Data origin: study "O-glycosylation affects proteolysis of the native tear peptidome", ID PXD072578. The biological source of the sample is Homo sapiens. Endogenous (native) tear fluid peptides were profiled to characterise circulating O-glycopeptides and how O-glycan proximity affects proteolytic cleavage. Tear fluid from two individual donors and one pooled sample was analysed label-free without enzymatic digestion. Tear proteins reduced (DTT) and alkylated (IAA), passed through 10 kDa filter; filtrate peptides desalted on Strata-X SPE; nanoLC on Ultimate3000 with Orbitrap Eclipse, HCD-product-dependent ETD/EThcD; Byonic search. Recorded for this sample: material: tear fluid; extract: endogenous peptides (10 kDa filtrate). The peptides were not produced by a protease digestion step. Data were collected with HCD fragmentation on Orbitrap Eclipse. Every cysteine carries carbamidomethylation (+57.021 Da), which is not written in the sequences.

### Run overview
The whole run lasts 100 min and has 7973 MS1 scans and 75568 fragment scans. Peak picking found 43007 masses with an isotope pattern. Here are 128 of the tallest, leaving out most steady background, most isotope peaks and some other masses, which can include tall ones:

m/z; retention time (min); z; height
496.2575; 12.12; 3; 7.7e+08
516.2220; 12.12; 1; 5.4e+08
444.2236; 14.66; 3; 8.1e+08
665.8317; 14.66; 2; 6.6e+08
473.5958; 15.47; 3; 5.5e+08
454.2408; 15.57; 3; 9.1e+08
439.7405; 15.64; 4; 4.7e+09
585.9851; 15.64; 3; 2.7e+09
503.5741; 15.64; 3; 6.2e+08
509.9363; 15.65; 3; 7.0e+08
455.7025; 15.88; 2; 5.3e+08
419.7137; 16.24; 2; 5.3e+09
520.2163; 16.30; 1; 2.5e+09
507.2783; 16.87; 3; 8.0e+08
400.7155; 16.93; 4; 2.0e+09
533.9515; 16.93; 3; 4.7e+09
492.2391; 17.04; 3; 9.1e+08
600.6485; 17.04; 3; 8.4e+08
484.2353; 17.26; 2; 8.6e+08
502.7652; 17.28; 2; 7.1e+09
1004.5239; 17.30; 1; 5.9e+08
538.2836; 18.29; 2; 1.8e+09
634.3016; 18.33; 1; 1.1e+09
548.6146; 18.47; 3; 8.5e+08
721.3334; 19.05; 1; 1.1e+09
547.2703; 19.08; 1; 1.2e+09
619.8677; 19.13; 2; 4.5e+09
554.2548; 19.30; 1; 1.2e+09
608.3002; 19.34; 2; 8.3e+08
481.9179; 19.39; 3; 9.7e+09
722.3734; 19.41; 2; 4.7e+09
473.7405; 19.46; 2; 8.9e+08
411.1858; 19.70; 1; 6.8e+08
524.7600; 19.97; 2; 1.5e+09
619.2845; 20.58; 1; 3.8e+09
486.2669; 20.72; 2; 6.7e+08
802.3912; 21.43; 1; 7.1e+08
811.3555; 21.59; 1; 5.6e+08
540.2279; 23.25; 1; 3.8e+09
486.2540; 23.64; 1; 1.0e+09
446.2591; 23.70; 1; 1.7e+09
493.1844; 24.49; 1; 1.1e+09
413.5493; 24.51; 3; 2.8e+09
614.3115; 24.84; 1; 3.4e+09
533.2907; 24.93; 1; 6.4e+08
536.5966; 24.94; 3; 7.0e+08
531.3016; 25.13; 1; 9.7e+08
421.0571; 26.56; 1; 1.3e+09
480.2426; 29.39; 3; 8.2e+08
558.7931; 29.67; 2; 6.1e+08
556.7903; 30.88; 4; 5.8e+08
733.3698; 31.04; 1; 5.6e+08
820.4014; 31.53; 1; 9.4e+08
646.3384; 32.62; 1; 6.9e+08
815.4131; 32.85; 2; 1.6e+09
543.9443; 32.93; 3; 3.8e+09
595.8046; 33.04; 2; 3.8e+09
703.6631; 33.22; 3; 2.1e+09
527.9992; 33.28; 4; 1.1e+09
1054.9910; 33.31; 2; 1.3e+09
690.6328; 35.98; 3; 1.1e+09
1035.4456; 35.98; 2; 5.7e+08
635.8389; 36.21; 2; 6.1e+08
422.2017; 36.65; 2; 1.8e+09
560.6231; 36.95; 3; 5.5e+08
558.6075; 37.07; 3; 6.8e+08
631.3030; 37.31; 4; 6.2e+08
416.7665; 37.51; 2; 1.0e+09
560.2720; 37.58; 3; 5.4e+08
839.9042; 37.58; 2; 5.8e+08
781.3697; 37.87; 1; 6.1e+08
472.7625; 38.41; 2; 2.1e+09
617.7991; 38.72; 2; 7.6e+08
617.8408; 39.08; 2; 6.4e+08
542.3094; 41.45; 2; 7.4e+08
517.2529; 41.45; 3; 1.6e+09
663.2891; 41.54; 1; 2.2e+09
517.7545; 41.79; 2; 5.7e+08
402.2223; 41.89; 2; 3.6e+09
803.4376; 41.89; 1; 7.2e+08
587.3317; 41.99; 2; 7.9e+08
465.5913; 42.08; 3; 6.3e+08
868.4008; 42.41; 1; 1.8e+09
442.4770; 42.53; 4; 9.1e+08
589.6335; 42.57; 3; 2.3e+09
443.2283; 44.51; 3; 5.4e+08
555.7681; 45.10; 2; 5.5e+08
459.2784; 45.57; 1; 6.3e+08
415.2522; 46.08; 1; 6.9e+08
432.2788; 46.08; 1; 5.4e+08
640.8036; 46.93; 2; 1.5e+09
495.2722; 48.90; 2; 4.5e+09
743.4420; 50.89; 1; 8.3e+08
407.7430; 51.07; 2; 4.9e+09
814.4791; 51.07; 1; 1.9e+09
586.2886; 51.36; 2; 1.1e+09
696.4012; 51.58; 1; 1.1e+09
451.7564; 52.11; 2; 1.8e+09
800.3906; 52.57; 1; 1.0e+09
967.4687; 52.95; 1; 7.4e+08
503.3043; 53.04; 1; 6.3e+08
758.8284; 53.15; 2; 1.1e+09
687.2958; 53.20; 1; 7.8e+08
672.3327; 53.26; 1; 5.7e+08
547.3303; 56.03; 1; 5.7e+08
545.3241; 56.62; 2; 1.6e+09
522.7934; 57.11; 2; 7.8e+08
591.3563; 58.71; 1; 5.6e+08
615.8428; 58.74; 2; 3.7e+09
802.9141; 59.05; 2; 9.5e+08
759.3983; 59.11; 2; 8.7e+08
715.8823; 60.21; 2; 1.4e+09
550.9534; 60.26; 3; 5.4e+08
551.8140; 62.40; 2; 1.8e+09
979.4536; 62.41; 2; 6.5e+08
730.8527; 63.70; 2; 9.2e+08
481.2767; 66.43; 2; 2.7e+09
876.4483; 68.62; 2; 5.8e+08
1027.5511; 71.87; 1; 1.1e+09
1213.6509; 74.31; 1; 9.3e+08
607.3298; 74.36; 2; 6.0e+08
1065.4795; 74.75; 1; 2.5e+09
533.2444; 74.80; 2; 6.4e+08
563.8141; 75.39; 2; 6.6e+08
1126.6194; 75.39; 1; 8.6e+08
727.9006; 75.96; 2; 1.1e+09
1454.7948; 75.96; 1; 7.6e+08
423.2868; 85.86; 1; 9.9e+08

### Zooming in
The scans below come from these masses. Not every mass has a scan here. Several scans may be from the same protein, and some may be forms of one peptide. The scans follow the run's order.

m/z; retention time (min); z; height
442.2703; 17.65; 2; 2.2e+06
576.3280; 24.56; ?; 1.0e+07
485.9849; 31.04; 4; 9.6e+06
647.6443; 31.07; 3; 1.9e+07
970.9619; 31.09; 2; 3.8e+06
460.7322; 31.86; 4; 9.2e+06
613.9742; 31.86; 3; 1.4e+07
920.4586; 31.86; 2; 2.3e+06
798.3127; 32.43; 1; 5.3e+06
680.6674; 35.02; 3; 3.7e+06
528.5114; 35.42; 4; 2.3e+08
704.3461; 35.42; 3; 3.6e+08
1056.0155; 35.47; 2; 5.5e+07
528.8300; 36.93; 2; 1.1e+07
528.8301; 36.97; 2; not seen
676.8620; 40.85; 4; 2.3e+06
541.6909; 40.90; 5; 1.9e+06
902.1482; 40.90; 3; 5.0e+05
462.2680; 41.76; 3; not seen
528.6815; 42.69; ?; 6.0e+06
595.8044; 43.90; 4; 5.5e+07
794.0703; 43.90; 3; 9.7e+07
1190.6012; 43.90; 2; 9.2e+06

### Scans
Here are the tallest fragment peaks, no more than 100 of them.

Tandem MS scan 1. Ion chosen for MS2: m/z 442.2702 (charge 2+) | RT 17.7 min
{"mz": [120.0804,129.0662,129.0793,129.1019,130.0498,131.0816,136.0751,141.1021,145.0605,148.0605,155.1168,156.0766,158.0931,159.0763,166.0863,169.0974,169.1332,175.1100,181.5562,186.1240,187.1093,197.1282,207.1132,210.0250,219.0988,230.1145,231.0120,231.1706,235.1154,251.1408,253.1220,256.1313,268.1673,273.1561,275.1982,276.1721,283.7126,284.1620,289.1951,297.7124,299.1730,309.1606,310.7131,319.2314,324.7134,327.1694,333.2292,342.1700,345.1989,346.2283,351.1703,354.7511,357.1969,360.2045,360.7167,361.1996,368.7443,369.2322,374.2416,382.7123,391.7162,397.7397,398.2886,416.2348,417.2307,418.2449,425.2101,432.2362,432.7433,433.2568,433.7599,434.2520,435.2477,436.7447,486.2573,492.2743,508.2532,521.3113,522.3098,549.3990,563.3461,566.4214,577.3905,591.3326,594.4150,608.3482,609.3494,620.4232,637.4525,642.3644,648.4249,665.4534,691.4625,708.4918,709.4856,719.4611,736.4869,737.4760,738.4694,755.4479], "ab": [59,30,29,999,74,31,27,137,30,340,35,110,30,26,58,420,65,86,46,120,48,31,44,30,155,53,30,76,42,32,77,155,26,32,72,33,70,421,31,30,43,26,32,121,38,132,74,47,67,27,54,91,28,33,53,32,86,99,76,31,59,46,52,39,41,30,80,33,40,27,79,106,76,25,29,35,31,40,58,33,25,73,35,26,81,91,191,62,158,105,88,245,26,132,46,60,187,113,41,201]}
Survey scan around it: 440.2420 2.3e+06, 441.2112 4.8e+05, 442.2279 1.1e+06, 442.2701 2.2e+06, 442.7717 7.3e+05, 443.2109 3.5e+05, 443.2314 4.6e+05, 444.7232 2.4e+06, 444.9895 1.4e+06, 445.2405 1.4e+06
Ions assigned: 130.0498 is y1-H2O | 148.0605 is y1 | 219.0988 is y2 | 268.1673 is PVA internal | 289.1951 is b5-NH3++ | 297.7124 is b5++ | 324.7134 is b6-NH3++ | 333.2292 is b6++ | 368.7443 is b7++ | 398.2886 is b3 | 433.7599 is precursor-NH3++ | 486.2573 is y5 | 566.4214 is a5 | 577.3905 is b5-NH3 | 594.4150 is b5 | 637.4525 is a6 | 642.3644 is y6 | 648.4249 is b6-NH3 | 665.4534 is b6 | 708.4918 is a7 | 719.4611 is b7-NH3 | 736.4869 is b7 | 755.4479 is y7
Peptide call: KLRPVAAE
Conf.: high, 99%

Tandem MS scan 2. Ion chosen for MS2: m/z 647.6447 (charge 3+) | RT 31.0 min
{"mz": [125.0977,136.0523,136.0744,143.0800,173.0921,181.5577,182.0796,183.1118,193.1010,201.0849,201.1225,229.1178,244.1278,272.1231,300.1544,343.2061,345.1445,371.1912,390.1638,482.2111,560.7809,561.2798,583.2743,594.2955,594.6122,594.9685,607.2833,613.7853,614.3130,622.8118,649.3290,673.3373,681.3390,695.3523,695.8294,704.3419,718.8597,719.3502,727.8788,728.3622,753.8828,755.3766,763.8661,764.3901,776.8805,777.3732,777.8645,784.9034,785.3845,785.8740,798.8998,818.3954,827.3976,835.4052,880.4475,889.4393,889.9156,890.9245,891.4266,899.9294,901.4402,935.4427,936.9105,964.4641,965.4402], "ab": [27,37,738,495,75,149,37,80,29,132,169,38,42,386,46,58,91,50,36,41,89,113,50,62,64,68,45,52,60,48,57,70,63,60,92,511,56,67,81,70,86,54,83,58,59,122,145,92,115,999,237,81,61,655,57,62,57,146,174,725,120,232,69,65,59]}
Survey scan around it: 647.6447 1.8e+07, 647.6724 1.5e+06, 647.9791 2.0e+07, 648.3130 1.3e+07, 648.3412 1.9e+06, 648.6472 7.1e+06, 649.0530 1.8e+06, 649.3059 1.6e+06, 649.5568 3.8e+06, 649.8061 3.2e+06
Ions assigned: 136.0744 is Y immonium | 143.0800 is b2 | 173.0921 is AE-CO internal | 182.0796 is y1 | 201.0849 is AE internal | 201.1225 is EV-CO internal | 229.1178 is EV internal | 244.1278 is a3 | 272.1231 is b3 | 300.1544 is AEV internal | 345.1445 is y2 | 371.1912 is b4 | 560.7809 is y8++ | 561.2798 is y8++ 13C | 695.8294 is y11-NH3++ | 704.3419 is y11++ | 785.8740 is y12++ | 798.8998 is b14++ | 818.3954 is y6-H2O | 835.4052 is y13++ | 890.9245 is y14-H2O++ | 891.4266 is y14-NH3++ | 899.9294 is y14++ | 935.4427 is y15++ | 964.4641 is y7
Peptide call: AAEVYGTERQPRTHYY
Conf.: high, 99%

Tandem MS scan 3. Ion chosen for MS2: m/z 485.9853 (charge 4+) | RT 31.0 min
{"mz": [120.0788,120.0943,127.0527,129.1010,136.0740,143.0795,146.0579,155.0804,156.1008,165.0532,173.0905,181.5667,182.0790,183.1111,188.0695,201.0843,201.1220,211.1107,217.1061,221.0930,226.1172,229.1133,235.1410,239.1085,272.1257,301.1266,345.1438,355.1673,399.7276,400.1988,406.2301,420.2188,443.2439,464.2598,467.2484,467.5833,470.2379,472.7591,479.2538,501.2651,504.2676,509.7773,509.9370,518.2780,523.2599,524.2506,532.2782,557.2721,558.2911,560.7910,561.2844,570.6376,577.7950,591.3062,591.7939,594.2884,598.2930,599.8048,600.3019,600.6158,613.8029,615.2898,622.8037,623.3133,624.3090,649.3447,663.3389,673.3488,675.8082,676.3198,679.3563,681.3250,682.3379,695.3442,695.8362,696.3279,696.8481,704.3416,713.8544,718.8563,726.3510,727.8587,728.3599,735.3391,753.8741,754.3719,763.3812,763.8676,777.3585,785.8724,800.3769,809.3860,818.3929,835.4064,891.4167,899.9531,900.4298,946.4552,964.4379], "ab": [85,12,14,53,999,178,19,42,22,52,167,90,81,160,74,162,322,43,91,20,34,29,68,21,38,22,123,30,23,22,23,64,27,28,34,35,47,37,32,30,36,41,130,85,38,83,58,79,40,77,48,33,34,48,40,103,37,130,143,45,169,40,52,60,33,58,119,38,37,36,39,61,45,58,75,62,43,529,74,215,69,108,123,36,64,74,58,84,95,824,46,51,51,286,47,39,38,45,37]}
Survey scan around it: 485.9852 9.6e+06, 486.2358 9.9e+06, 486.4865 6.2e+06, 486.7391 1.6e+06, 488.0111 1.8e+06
Same neutral mass as scan 2, in a different charge state and at about the same time. The peaks in common include that scan's b2, b3, y1, y2, y8++, y11++, y12++ and y13++.
Ions assigned: 136.0740 is Y immonium | 143.0795 is b2 | 182.0790 is y1 | 221.0930 is YG internal | 226.1172 is QP internal | 272.1257 is b3 | 301.1266 is HY internal | 345.1438 is y2 | 524.2506 is y12+++ | 557.2721 is y13+++ | 560.7910 is y8++ | 695.3442 is y11-H2O++ | 695.8362 is y11-NH3++ | 704.3416 is y11++ | 777.3585 is y12-NH3++ | 785.8724 is y12++ | 818.3929 is y6-H2O | 835.4064 is y13++ | 891.4167 is y14-NH3++ | 946.4552 is y7-H2O
Peptide call: AAEVYGTERQPRTHYY
Conf.: fairly high, 90%

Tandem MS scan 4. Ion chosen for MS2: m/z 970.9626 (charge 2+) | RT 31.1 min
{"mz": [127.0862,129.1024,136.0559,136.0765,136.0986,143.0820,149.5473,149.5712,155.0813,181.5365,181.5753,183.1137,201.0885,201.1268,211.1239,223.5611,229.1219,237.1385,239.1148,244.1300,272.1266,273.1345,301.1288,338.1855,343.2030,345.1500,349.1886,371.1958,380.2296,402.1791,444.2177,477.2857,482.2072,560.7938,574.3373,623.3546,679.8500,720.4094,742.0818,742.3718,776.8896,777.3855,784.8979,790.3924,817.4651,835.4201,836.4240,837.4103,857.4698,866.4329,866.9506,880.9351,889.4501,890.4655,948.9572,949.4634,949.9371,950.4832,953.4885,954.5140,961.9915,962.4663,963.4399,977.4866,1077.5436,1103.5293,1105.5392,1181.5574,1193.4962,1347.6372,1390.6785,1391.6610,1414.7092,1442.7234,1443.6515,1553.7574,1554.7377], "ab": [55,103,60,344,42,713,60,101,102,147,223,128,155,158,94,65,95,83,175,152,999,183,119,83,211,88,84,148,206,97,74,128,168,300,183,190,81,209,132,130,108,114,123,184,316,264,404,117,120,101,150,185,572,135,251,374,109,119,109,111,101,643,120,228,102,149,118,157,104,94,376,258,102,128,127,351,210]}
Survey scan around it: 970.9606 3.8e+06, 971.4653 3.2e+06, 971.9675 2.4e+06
The same neutral mass as scan 3, at another charge and at about the same time. Recurring here: scan 3's b2, b3, y2, y8++ and y13++.
Ions assigned: 136.0765 is Y immonium | 143.0820 is b2 | 244.1300 is a3 | 272.1266 is b3 | 343.2030 is a4 | 345.1500 is y2 | 371.1958 is b4 | 402.1791 is THY internal | 482.2072 is y3 | 560.7938 is y8++ | 679.8500 is b12++ | 776.8896 is y12-H2O++ | 777.3855 is y12-H2O++ 13C | 790.3924 is b14-NH3++ | 835.4201 is y13++ | 836.4240 is y6 | 962.4663 is precursor-NH3++ | 977.4866 is b9 | 1077.5436 is a10 | 1103.5293 is y8-NH3 | 1105.5392 is b10 | 1390.6785 is y11-NH3 | 1442.7234 is b13-NH3 | 1553.7574 is y12-NH3
Peptide call: AAEVYGTERQPRTHYY
Conf.: high, 99%

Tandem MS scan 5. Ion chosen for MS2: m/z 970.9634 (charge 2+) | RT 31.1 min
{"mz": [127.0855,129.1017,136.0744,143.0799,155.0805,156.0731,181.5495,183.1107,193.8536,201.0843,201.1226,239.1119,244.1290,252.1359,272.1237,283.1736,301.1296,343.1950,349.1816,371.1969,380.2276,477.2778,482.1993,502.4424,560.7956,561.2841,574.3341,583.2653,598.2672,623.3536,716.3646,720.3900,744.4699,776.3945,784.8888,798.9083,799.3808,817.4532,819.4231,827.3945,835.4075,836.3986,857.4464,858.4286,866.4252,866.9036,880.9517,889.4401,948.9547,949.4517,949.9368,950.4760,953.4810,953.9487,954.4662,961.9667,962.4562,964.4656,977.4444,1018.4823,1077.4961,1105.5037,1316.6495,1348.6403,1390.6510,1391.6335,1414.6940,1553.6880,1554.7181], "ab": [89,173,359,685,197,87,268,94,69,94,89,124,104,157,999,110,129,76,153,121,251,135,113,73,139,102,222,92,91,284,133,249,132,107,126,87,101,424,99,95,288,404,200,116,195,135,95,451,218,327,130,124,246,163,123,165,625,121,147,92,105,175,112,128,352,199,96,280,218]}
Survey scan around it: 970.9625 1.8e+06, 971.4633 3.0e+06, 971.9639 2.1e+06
The same neutral mass as scan 2, at another charge and at about the same time. Shared peaks include scan 2's b2, b3, b4, b14++, y7 and y13++.
Ions assigned: 136.0744 is Y immonium | 143.0799 is b2 | 244.1290 is a3 | 272.1237 is b3 | 343.1950 is a4 | 371.1969 is b4 | 482.1993 is y3 | 560.7956 is y8++ | 798.9083 is b14++ | 835.4075 is y13++ | 836.3986 is y6 | 961.9667 is precursor-H2O++ | 962.4562 is precursor-NH3++ | 964.4656 is y7 | 1390.6510 is y11-NH3 | 1553.6880 is y12-NH3
Peptide call: AAEVYGTERQPRTHYY
Conf.: high, 99%

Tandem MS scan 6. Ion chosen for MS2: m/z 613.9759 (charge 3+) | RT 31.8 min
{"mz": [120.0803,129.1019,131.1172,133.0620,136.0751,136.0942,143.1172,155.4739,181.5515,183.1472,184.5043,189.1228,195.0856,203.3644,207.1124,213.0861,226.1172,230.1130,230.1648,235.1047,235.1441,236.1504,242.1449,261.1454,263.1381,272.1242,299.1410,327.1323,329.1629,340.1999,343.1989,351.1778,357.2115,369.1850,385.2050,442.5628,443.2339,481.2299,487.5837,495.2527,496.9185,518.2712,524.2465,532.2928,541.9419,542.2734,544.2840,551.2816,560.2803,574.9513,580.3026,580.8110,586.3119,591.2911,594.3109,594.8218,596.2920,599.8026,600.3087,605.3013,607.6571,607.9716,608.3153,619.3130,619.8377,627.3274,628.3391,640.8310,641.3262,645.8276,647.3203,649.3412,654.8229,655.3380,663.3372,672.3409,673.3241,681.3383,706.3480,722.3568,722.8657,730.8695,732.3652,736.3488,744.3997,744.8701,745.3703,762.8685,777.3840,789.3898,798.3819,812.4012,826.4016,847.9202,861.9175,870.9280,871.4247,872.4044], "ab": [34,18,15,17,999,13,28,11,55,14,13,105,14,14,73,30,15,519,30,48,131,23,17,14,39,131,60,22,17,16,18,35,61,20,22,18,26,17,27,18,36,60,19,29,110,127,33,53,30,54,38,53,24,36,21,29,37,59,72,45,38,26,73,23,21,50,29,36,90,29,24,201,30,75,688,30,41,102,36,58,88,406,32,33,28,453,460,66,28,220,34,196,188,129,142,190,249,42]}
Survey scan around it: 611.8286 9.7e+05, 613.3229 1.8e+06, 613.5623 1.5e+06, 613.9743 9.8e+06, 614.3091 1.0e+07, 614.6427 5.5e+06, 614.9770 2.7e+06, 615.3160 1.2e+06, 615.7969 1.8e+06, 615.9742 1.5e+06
Ions assigned: 136.0751 is Y immonium | 189.1228 is y2 | 235.1441 is a2 | 263.1381 is b2 | 544.2840 is b9++ | 607.9716 is precursor-H2O+++ | 645.8276 is y10++ | 654.8229 is b11-NH3++ | 663.3372 is b11++ | 706.3480 is b6 | 736.3488 is b12-NH3++ | 744.8701 is b12++ | 745.3703 is b12++ 13C | 789.3898 is y13++ | 826.4016 is b13++ | 861.9175 is b14++ | 870.9280 is y14++ | 871.4247 is y14++ 13C
Peptide call: VYGTERQPRTHYYAV
Conf.: high, 99%

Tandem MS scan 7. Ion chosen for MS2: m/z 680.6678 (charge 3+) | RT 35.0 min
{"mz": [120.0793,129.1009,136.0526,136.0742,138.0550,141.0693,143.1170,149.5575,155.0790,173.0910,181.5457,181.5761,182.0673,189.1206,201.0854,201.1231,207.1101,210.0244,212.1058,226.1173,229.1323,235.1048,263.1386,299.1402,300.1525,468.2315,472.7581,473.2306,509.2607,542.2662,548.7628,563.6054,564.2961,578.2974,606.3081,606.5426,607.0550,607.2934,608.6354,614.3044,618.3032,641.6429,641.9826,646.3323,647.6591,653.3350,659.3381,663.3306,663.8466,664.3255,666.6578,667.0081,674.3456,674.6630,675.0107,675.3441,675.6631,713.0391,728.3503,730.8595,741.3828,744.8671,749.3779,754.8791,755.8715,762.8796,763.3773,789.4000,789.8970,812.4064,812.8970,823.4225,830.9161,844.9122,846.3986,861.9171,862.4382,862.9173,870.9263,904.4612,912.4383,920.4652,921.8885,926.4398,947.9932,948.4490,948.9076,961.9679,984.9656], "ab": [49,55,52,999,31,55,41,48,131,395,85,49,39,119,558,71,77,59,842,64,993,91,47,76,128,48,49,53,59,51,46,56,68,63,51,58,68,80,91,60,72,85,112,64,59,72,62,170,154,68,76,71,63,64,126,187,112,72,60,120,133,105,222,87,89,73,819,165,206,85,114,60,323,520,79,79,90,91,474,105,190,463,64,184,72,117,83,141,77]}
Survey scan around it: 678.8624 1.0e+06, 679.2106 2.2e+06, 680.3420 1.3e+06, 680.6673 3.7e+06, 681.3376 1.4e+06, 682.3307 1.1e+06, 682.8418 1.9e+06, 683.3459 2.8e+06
Against scan 6, the neutral mass is about 200.08 Da heavier. Shared peaks include that scan's y2, y13++ and y14++. Shifted by that mass, divided by the ion's charge: that scan's b11++ to 763.3773 (b13++ here), b12++ to 844.9122 (b14++ here), b13++ to 926.4398 (b15++ here), b14++ to 961.9679 (b16++ here).
Ions assigned: 136.0742 is Y immonium | 173.0910 is a2 | 189.1206 is y2 | 201.0854 is b2 | 300.1525 is b3 | 674.6630 is precursor-H2O+++ | 754.8791 is b13-NH3++ | 763.3773 is b13++ | 789.4000 is y13++ | 789.8970 is y13++ 13C | 844.9122 is b14++ | 861.9171 is y14-H2O++ | 870.9263 is y14++ | 920.4652 is y15++ | 926.4398 is b15++ | 961.9679 is b16++ | 984.9656 is y16++
Peptide call: AEVYGTERQPRTHYYAV
Conf.: high, 99%

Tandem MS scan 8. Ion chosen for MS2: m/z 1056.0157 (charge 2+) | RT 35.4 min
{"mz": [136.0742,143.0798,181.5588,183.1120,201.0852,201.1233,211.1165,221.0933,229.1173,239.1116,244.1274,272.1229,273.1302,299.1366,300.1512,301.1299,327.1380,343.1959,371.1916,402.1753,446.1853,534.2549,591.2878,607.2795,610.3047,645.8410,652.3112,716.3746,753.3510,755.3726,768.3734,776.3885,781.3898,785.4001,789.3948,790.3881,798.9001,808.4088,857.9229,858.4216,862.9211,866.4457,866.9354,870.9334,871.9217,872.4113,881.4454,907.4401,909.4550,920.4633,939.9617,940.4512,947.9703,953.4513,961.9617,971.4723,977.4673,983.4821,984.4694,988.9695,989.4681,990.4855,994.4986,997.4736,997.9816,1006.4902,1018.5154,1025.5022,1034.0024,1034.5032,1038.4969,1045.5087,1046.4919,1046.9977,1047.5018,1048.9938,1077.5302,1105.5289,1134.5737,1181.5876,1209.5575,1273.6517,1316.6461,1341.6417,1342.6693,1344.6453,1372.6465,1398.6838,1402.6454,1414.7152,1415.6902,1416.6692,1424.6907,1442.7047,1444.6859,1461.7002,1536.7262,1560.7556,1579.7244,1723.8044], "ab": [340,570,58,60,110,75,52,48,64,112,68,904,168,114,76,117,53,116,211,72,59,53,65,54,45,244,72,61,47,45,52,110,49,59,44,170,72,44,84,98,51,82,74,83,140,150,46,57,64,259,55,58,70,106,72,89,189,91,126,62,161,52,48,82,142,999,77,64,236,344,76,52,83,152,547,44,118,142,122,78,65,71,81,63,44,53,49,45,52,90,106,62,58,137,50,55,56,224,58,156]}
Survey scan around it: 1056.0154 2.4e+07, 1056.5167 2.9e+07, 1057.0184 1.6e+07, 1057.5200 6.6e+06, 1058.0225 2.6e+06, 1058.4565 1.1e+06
Against scan 7, the neutral mass is about 71.04 Da heavier. Shared peaks include that scan's y13++, y14++ and y15++. Shifted by that mass, divided by the ion's charge: scan 7's b2 to 272.1229 (b3 here), b3 to 371.1916 (b4 here), b13++ to 798.9001 (b14++ here), b15++ to 961.9617 (b16++ here), b16++ to 997.4736 (b17++ here).
Ions assigned: 136.0742 is Y immonium | 143.0798 is b2 | 201.0852 is AE internal | 201.1233 is EV-CO internal | 221.0933 is YG internal | 229.1173 is EV internal | 239.1116 is TH internal | 244.1274 is a3 | 272.1229 is b3 | 301.1299 is HY internal | 343.1959 is a4 | 371.1916 is b4 | 402.1753 is THY internal | 534.2549 is b5 | 591.2878 is b6 | 645.8410 is y10++ | 652.3112 is y5 | 753.3510 is y6 | 789.3948 is y13++ | 790.3881 is b14-NH3++ | 798.9001 is b14++ | 870.9334 is y14++ | 871.9217 is b15-NH3++ | 909.4550 is y7 | 920.4633 is y15++ | 953.4513 is b16-NH3++ | 961.9617 is b16++ | 977.4673 is b9 | 988.9695 is b17-NH3++ | 989.4681 is y8-NH3 | 997.4736 is b17++ | 997.9816 is b17++ 13C | 1046.9977 is precursor-H2O++ | 1047.5018 is precursor-NH3++ | 1077.5302 is a10 | 1105.5289 is b10 | 1134.5737 is y9 | 1273.6517 is y10-NH3 | 1341.6417 is b12-NH3 | 1442.7047 is b13-NH3 | 1560.7556 is y13-NH3 | 1723.8044 is y14-NH3
Peptide call: AAEVYGTERQPRTHYYAV
Conf.: high, 99%

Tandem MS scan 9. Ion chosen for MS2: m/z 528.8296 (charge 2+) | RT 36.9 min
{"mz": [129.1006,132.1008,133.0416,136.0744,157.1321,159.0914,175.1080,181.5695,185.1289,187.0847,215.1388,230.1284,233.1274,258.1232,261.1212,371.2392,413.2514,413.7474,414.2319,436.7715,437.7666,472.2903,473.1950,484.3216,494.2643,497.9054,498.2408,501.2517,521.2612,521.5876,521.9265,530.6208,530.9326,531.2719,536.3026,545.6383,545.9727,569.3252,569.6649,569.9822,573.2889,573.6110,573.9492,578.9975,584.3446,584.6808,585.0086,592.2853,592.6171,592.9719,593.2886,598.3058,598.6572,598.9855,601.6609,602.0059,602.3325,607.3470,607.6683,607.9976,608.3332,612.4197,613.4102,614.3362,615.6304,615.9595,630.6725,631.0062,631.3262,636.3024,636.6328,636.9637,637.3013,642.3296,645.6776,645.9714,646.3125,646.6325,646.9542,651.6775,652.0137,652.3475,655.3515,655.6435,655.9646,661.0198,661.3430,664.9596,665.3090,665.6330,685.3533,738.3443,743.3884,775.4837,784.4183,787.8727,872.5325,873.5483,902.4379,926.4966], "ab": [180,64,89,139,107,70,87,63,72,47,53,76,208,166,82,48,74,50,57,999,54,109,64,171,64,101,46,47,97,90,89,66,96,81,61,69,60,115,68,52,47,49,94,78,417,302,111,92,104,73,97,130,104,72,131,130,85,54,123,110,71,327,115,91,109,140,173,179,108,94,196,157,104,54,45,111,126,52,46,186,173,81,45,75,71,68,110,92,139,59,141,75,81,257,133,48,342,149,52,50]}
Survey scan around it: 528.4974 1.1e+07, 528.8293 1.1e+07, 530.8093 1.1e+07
Ions assigned: 136.0744 is Y immonium | 157.1321 is a2 | 185.1289 is b2 | 215.1388 is y2 | 371.2392 is y3 | 413.2514 is b7-NH3++ | 436.7715 is y7++ | 472.2903 is y8++ | 484.3216 is y4 | 612.4197 is y5 | 775.4837 is y6 | 872.5325 is y7
Peptide call: LAPYKLRPV
Conf.: high, 99%

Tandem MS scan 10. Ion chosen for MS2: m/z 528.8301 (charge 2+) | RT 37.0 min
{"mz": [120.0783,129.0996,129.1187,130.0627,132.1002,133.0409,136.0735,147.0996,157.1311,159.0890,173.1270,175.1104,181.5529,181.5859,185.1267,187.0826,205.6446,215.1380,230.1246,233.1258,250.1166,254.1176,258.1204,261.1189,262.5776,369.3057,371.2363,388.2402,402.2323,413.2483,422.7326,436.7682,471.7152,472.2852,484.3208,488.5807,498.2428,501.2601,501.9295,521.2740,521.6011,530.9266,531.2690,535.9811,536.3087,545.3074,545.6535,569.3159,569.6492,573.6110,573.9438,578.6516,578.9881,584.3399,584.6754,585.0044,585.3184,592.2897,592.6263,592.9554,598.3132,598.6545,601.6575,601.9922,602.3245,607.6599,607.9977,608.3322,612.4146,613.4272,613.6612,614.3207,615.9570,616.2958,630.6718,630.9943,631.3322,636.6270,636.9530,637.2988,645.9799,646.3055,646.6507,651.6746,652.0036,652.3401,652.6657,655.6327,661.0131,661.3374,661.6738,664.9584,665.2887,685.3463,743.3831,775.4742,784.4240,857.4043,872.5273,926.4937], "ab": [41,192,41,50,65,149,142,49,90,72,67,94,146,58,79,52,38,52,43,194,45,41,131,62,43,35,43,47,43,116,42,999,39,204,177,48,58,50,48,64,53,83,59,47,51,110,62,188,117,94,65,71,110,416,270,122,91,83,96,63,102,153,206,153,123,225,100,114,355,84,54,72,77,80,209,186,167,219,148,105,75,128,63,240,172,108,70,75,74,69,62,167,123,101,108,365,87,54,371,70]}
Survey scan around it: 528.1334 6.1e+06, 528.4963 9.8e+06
The same precursor as scan 9 and at about the same time. The peaks in common include scan 9's y2, y3, y4, y5, y6, y7, y7++ and y8++.
Ions assigned: 136.0735 is Y immonium | 157.1311 is a2 | 185.1267 is b2 | 215.1380 is y2 | 371.2363 is y3 | 388.2402 is y6++ | 413.2483 is b7-NH3++ | 436.7682 is y7++ | 472.2852 is y8++ | 484.3208 is y4 | 612.4146 is y5 | 775.4742 is y6 | 872.5273 is y7
Peptide call: LAPYKLRPV
Conf.: high, 99%

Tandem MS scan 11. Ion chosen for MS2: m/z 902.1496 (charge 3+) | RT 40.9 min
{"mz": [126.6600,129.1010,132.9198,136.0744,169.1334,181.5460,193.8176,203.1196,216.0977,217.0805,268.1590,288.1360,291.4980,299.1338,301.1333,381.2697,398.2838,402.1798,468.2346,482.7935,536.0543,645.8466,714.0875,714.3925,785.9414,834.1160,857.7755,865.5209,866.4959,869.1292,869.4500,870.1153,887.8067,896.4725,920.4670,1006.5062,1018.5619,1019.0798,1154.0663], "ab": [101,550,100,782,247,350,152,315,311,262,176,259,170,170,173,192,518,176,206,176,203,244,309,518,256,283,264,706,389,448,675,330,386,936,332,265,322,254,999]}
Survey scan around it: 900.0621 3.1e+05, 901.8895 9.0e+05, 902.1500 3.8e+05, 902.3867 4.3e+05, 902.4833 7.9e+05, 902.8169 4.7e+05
Compared with scan 8, the neutral mass is about 593.41 Da heavier. The peaks in common include that scan's y10++ and y15++. Shifted by that mass: that scan's b3 to 865.5209 (b8 here).
Ions assigned: 136.0744 is Y immonium | 398.2838 is b3 | 482.7935 is b9++ | 645.8466 is y10++ | 785.9414 is b14++ | 865.5209 is b8 | 896.4725 is precursor-NH3+++ | 920.4670 is y15++ | 1006.5062 is y8 | 1018.5619 is b18-NH3++ | 1154.0663 is y20++
Peptide call: KLRPVAAEVYGTERQPRTHYYAV
Conf.: fairly high, 90%

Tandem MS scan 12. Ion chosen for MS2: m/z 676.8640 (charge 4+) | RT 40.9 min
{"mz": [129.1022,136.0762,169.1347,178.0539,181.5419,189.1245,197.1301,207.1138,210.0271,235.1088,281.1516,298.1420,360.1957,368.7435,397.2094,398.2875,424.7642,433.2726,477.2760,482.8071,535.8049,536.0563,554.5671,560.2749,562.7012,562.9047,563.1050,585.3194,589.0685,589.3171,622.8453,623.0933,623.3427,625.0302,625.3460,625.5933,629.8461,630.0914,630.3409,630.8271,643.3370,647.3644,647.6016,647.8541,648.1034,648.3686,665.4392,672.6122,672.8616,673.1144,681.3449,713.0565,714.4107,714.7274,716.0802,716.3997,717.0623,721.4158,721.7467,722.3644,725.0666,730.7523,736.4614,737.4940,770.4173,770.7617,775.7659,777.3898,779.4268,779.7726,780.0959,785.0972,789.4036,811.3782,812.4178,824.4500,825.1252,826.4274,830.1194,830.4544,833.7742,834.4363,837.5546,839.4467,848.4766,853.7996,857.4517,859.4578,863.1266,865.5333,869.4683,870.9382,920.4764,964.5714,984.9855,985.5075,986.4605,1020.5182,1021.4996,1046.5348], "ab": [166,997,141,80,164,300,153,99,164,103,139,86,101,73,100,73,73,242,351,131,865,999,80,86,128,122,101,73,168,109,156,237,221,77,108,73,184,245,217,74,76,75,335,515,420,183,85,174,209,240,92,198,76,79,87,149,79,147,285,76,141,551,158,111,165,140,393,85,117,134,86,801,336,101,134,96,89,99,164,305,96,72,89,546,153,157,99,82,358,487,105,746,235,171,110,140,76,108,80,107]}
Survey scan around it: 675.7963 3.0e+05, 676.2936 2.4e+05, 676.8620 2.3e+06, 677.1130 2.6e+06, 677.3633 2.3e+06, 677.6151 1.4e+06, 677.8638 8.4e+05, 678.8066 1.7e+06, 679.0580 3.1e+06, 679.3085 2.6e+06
Same neutral mass as scan 11, in a different charge state and at about the same time. The peaks in common include that scan's b3, b8 and y15++.
Ions assigned: 136.0762 is Y immonium | 189.1245 is y2 | 368.7435 is b7++ | 398.2875 is b3 | 424.7642 is b8-NH3++ | 433.2726 is b8++ | 482.8071 is b9++ | 665.4392 is b6 | 672.6122 is precursor-NH3++++ | 672.8616 is precursor-NH3++++ 13C | 673.1144 is precursor-NH3++++ 13C2 | 730.7523 is b19+++ | 785.0972 is b20+++ | 789.4036 is y13++ | 839.4467 is b21+++ | 859.4578 is y22+++ | 863.1266 is b22+++ | 865.5333 is b8 | 870.9382 is y14++ | 920.4764 is y15++ | 984.9855 is y16++ | 1020.5182 is y17++
Peptide call: KLRPVAAEVYGTERQPRTHYYAV
Conf.: fairly high, 90%

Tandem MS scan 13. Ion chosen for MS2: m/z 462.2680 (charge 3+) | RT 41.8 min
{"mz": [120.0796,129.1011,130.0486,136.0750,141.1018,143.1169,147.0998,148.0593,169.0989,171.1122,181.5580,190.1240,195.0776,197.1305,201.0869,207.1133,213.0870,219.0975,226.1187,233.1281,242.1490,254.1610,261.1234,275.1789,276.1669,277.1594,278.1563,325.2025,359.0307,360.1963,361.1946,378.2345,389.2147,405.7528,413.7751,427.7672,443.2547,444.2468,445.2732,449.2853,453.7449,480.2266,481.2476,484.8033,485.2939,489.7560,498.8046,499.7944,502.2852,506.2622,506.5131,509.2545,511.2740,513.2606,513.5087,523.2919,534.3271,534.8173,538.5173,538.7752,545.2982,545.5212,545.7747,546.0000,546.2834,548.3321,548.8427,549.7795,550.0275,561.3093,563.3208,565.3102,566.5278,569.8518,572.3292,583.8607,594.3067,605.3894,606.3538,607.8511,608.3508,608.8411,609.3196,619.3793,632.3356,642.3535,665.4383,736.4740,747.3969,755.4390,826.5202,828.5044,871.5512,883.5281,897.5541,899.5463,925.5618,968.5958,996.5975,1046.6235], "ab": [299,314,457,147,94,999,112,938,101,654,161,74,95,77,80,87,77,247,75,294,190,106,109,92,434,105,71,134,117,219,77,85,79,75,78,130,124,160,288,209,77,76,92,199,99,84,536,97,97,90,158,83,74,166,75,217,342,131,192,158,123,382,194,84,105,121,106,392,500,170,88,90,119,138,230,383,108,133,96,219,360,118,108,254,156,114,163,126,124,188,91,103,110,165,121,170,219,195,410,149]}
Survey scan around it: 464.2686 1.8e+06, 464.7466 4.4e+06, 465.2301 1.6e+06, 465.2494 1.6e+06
Relative to scan 1, the neutral mass is about 501.26 Da heavier. Recurring here: scan 1's y1, y2, y6 and y7. Shifted by that mass, divided by the ion's charge: that scan's b3 to 899.5463 (b8 here), b5++ to 548.3321 (b10++ here), b6++ to 583.8607 (b11++ here), b7++ to 619.3793 (b12++ here).
Ions assigned: 130.0486 is y1-H2O | 136.0750 is Y immonium | 143.1169 is a2 | 148.0593 is y1 | 171.1122 is b2 | 201.0869 is y2-H2O | 219.0975 is y2 | 242.1490 is b3 | 389.2147 is PYK internal | 498.8046 is b9++ | 548.3321 is b10++ | 563.3208 is y10-H2O++ | 572.3292 is y10++ | 583.8607 is b11++ | 607.8511 is y11++ | 619.3793 is b12++ | 642.3535 is y6 | 755.4390 is y7 | 871.5512 is a8 | 883.5281 is y8 | 899.5463 is b8 | 996.5975 is b9
Peptide call: GLAPYKLRPVAAE
Conf.: high, 99%

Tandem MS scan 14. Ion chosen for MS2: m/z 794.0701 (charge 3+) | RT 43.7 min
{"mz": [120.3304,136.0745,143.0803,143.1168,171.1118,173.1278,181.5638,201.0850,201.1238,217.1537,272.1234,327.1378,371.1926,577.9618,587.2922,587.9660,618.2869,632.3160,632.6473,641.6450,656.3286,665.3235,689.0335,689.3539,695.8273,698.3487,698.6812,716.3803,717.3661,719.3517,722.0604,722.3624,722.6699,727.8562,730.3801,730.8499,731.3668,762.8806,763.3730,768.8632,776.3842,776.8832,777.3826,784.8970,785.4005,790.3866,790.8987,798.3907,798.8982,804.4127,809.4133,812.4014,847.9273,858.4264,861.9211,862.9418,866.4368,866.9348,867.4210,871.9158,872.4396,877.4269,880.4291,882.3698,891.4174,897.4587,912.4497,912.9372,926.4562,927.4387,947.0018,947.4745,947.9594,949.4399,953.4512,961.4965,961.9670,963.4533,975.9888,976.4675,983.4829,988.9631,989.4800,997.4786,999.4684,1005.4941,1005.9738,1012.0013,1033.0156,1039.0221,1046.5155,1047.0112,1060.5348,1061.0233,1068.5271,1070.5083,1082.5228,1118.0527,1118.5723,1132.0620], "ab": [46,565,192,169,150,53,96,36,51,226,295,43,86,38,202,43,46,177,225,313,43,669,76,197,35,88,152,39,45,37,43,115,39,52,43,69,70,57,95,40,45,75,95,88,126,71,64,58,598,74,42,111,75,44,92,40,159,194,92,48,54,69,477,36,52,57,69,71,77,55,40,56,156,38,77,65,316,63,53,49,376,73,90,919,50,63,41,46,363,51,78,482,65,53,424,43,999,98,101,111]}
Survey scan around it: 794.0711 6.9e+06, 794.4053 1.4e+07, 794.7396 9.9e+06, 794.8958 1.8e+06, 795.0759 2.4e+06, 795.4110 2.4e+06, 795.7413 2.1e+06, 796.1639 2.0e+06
Against scan 8, the neutral mass is about 269.17 Da heavier. The peaks in common include scan 8's b2, b3, b4, b14++, b16++ and b17++.
Ions assigned: 136.0745 is Y immonium | 143.0803 is b2 | 143.1168 is AV-CO internal | 171.1118 is AV internal | 201.0850 is AE internal | 217.1537 is y2 | 272.1234 is b3 | 371.1926 is b4 | 790.3866 is b14-NH3++ | 798.8982 is b14++ | 871.9158 is b15-NH3++ | 880.4291 is b15++ | 953.4512 is b16-NH3++ | 961.9670 is b16++ | 988.9631 is b17-NH3++ | 997.4786 is b17++ | 1046.5155 is y18-NH3++ | 1047.0112 is b18++ | 1082.5228 is b19++ | 1132.0620 is b20++
Peptide call: AAEVYGTERQPRTHYYAVAVV
Conf.: high, 99%

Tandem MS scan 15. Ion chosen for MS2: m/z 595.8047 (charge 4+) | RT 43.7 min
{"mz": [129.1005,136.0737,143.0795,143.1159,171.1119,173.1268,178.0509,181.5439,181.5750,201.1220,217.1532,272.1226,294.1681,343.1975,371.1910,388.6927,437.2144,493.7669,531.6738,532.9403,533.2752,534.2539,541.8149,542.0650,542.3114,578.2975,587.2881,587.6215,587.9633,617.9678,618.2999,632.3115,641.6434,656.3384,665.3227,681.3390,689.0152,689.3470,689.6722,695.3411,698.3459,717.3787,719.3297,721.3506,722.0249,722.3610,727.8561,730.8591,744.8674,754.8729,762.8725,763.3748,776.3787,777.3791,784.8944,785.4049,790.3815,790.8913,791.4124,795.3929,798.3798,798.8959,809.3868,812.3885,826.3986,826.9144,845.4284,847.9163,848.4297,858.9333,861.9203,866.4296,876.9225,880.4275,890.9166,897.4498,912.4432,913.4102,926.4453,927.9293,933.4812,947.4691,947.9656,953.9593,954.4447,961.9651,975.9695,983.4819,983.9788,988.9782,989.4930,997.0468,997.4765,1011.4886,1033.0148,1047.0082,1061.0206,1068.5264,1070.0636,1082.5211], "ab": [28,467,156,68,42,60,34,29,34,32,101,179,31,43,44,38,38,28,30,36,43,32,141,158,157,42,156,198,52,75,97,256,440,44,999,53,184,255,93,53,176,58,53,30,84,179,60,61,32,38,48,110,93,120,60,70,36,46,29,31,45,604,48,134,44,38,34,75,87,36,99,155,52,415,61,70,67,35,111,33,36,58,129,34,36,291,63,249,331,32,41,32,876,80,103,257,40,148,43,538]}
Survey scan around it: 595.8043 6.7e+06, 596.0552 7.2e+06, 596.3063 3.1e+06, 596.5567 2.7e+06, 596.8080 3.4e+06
The same neutral mass as scan 14, in a different charge state and at about the same time. Shared peaks include that scan's b4, b14++, b15++, b16++, b17++, b18++, b19++ and y2.
Ions assigned: 136.0737 is Y immonium | 143.0795 is b2 | 143.1159 is AV-CO internal | 171.1119 is AV internal | 217.1532 is y2 | 272.1226 is b3 | 343.1975 is a4 | 371.1910 is b4 | 532.9403 is b14+++ | 533.2752 is b14+++ 13C | 534.2539 is b5 | 587.2881 is b15+++ | 587.6215 is b15+++ 13C | 641.6434 is b16+++ | 665.3227 is b17+++ | 698.3459 is b18+++ | 721.3506 is b13-H2O++ | 722.0249 is b19+++ | 722.3610 is b19+++ 13C | 790.3815 is b14-NH3++ | 798.8959 is b14++ | 880.4275 is b15++ | 961.9651 is b16++ | 988.9782 is b17-NH3++ | 997.4765 is b17++ | 1047.0082 is b18++ | 1082.5211 is b19++
Peptide call: AAEVYGTERQPRTHYYAVAVV
Conf.: high, 99%

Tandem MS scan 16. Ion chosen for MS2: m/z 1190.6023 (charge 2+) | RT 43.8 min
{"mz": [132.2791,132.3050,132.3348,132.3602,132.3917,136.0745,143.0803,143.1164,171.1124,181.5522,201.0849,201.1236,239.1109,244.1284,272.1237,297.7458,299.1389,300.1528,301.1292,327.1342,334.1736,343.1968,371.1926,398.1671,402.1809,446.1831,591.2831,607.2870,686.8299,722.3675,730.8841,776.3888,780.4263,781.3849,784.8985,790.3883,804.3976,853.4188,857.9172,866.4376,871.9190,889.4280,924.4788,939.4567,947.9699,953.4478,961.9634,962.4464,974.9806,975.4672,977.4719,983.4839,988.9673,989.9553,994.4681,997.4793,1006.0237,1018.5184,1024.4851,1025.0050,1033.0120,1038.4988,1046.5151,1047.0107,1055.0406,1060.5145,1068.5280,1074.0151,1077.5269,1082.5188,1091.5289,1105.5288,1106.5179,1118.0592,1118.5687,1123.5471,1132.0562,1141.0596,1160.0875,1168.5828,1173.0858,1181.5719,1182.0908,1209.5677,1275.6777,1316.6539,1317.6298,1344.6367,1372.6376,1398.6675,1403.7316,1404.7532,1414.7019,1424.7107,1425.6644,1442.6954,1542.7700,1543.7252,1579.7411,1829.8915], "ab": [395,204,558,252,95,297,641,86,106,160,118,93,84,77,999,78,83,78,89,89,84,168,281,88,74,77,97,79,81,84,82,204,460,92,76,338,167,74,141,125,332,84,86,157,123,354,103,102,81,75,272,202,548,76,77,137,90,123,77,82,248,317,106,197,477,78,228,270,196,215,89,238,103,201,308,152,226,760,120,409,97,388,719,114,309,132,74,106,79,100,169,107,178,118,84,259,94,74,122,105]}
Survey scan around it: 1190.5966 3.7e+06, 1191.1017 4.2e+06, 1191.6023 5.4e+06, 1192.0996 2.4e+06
Same neutral mass as scan 15, in a different charge state and at about the same time. Recurring here: scan 15's b2, b3, b4, b16++, b17++, b18++ and b19++.
Ions assigned: 136.0745 is Y immonium | 143.0803 is b2 | 143.1164 is AV-CO internal | 171.1124 is AV internal | 201.0849 is AE internal | 244.1284 is a3 | 272.1237 is b3 | 299.1389 is YY-CO internal | 300.1528 is AEV internal | 301.1292 is HY internal | 327.1342 is YY internal | 334.1736 is YAV internal | 343.1968 is a4 | 371.1926 is b4 | 398.1671 is YYA internal | 591.2831 is b6 | 780.4263 is y13++ | 790.3883 is b14-NH3++ | 871.9190 is b15-NH3++ | 953.4478 is b16-NH3++ | 961.9634 is b16++ | 977.4719 is b9 | 988.9673 is b17-NH3++ | 997.4793 is b17++ | 1038.4988 is b18-NH3++ | 1046.5151 is y18-NH3++ | 1047.0107 is b18++ | 1055.0406 is y18++ | 1074.0151 is b19-NH3++ | 1077.5269 is a10 | 1082.5188 is b19++ | 1105.5288 is b10 | 1123.5471 is b20-NH3++ | 1132.0562 is b20++ | 1182.0908 is precursor-NH3++ | 1275.6777 is y11 | 1403.7316 is y12 | 1442.6954 is b13-NH3 | 1579.7411 is b14-NH3
Peptide call: AAEVYGTERQPRTHYYAVAVV
Conf.: high, 99%

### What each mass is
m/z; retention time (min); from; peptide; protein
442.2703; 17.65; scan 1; KLRPVAAE; LTF
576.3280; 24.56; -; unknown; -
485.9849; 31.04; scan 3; AAEVYGTERQPRTHYY; LTF
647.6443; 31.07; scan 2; AAEVYGTERQPRTHYY; LTF
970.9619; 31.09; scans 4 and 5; AAEVYGTERQPRTHYY; LTF
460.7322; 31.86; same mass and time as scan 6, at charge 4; VYGTERQPRTHYYAV; LTF
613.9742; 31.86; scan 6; VYGTERQPRTHYYAV; LTF
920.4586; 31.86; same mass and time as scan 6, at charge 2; VYGTERQPRTHYYAV; LTF
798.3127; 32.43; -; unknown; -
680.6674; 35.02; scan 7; AEVYGTERQPRTHYYAV; LTF
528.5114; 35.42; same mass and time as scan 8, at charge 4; AAEVYGTERQPRTHYYAV; LTF
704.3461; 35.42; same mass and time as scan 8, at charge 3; AAEVYGTERQPRTHYYAV; LTF
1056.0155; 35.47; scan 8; AAEVYGTERQPRTHYYAV; LTF
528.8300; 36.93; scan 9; LAPYKLRPV; LTF
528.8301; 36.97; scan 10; LAPYKLRPV; LTF
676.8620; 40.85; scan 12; KLRPVAAEVYGTERQPRTHYYAV; LTF
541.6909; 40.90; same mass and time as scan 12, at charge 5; KLRPVAAEVYGTERQPRTHYYAV; LTF
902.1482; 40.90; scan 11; KLRPVAAEVYGTERQPRTHYYAV; LTF
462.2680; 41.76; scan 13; GLAPYKLRPVAAE; LTF
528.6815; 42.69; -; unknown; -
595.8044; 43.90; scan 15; AAEVYGTERQPRTHYYAVAVV; LTF
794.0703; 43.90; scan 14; AAEVYGTERQPRTHYYAVAVV; LTF
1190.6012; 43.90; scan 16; AAEVYGTERQPRTHYYAVAVV; LTF

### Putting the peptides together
- Scans 1, 2, 3, 4, 5, 6, 7, 8, 9, 10, 11, 12, 13, 14, 15 and 16: 9 peptides of Lactotransferrin (LTF, P02788). These scans cover residues 87-117 of its 710 residues.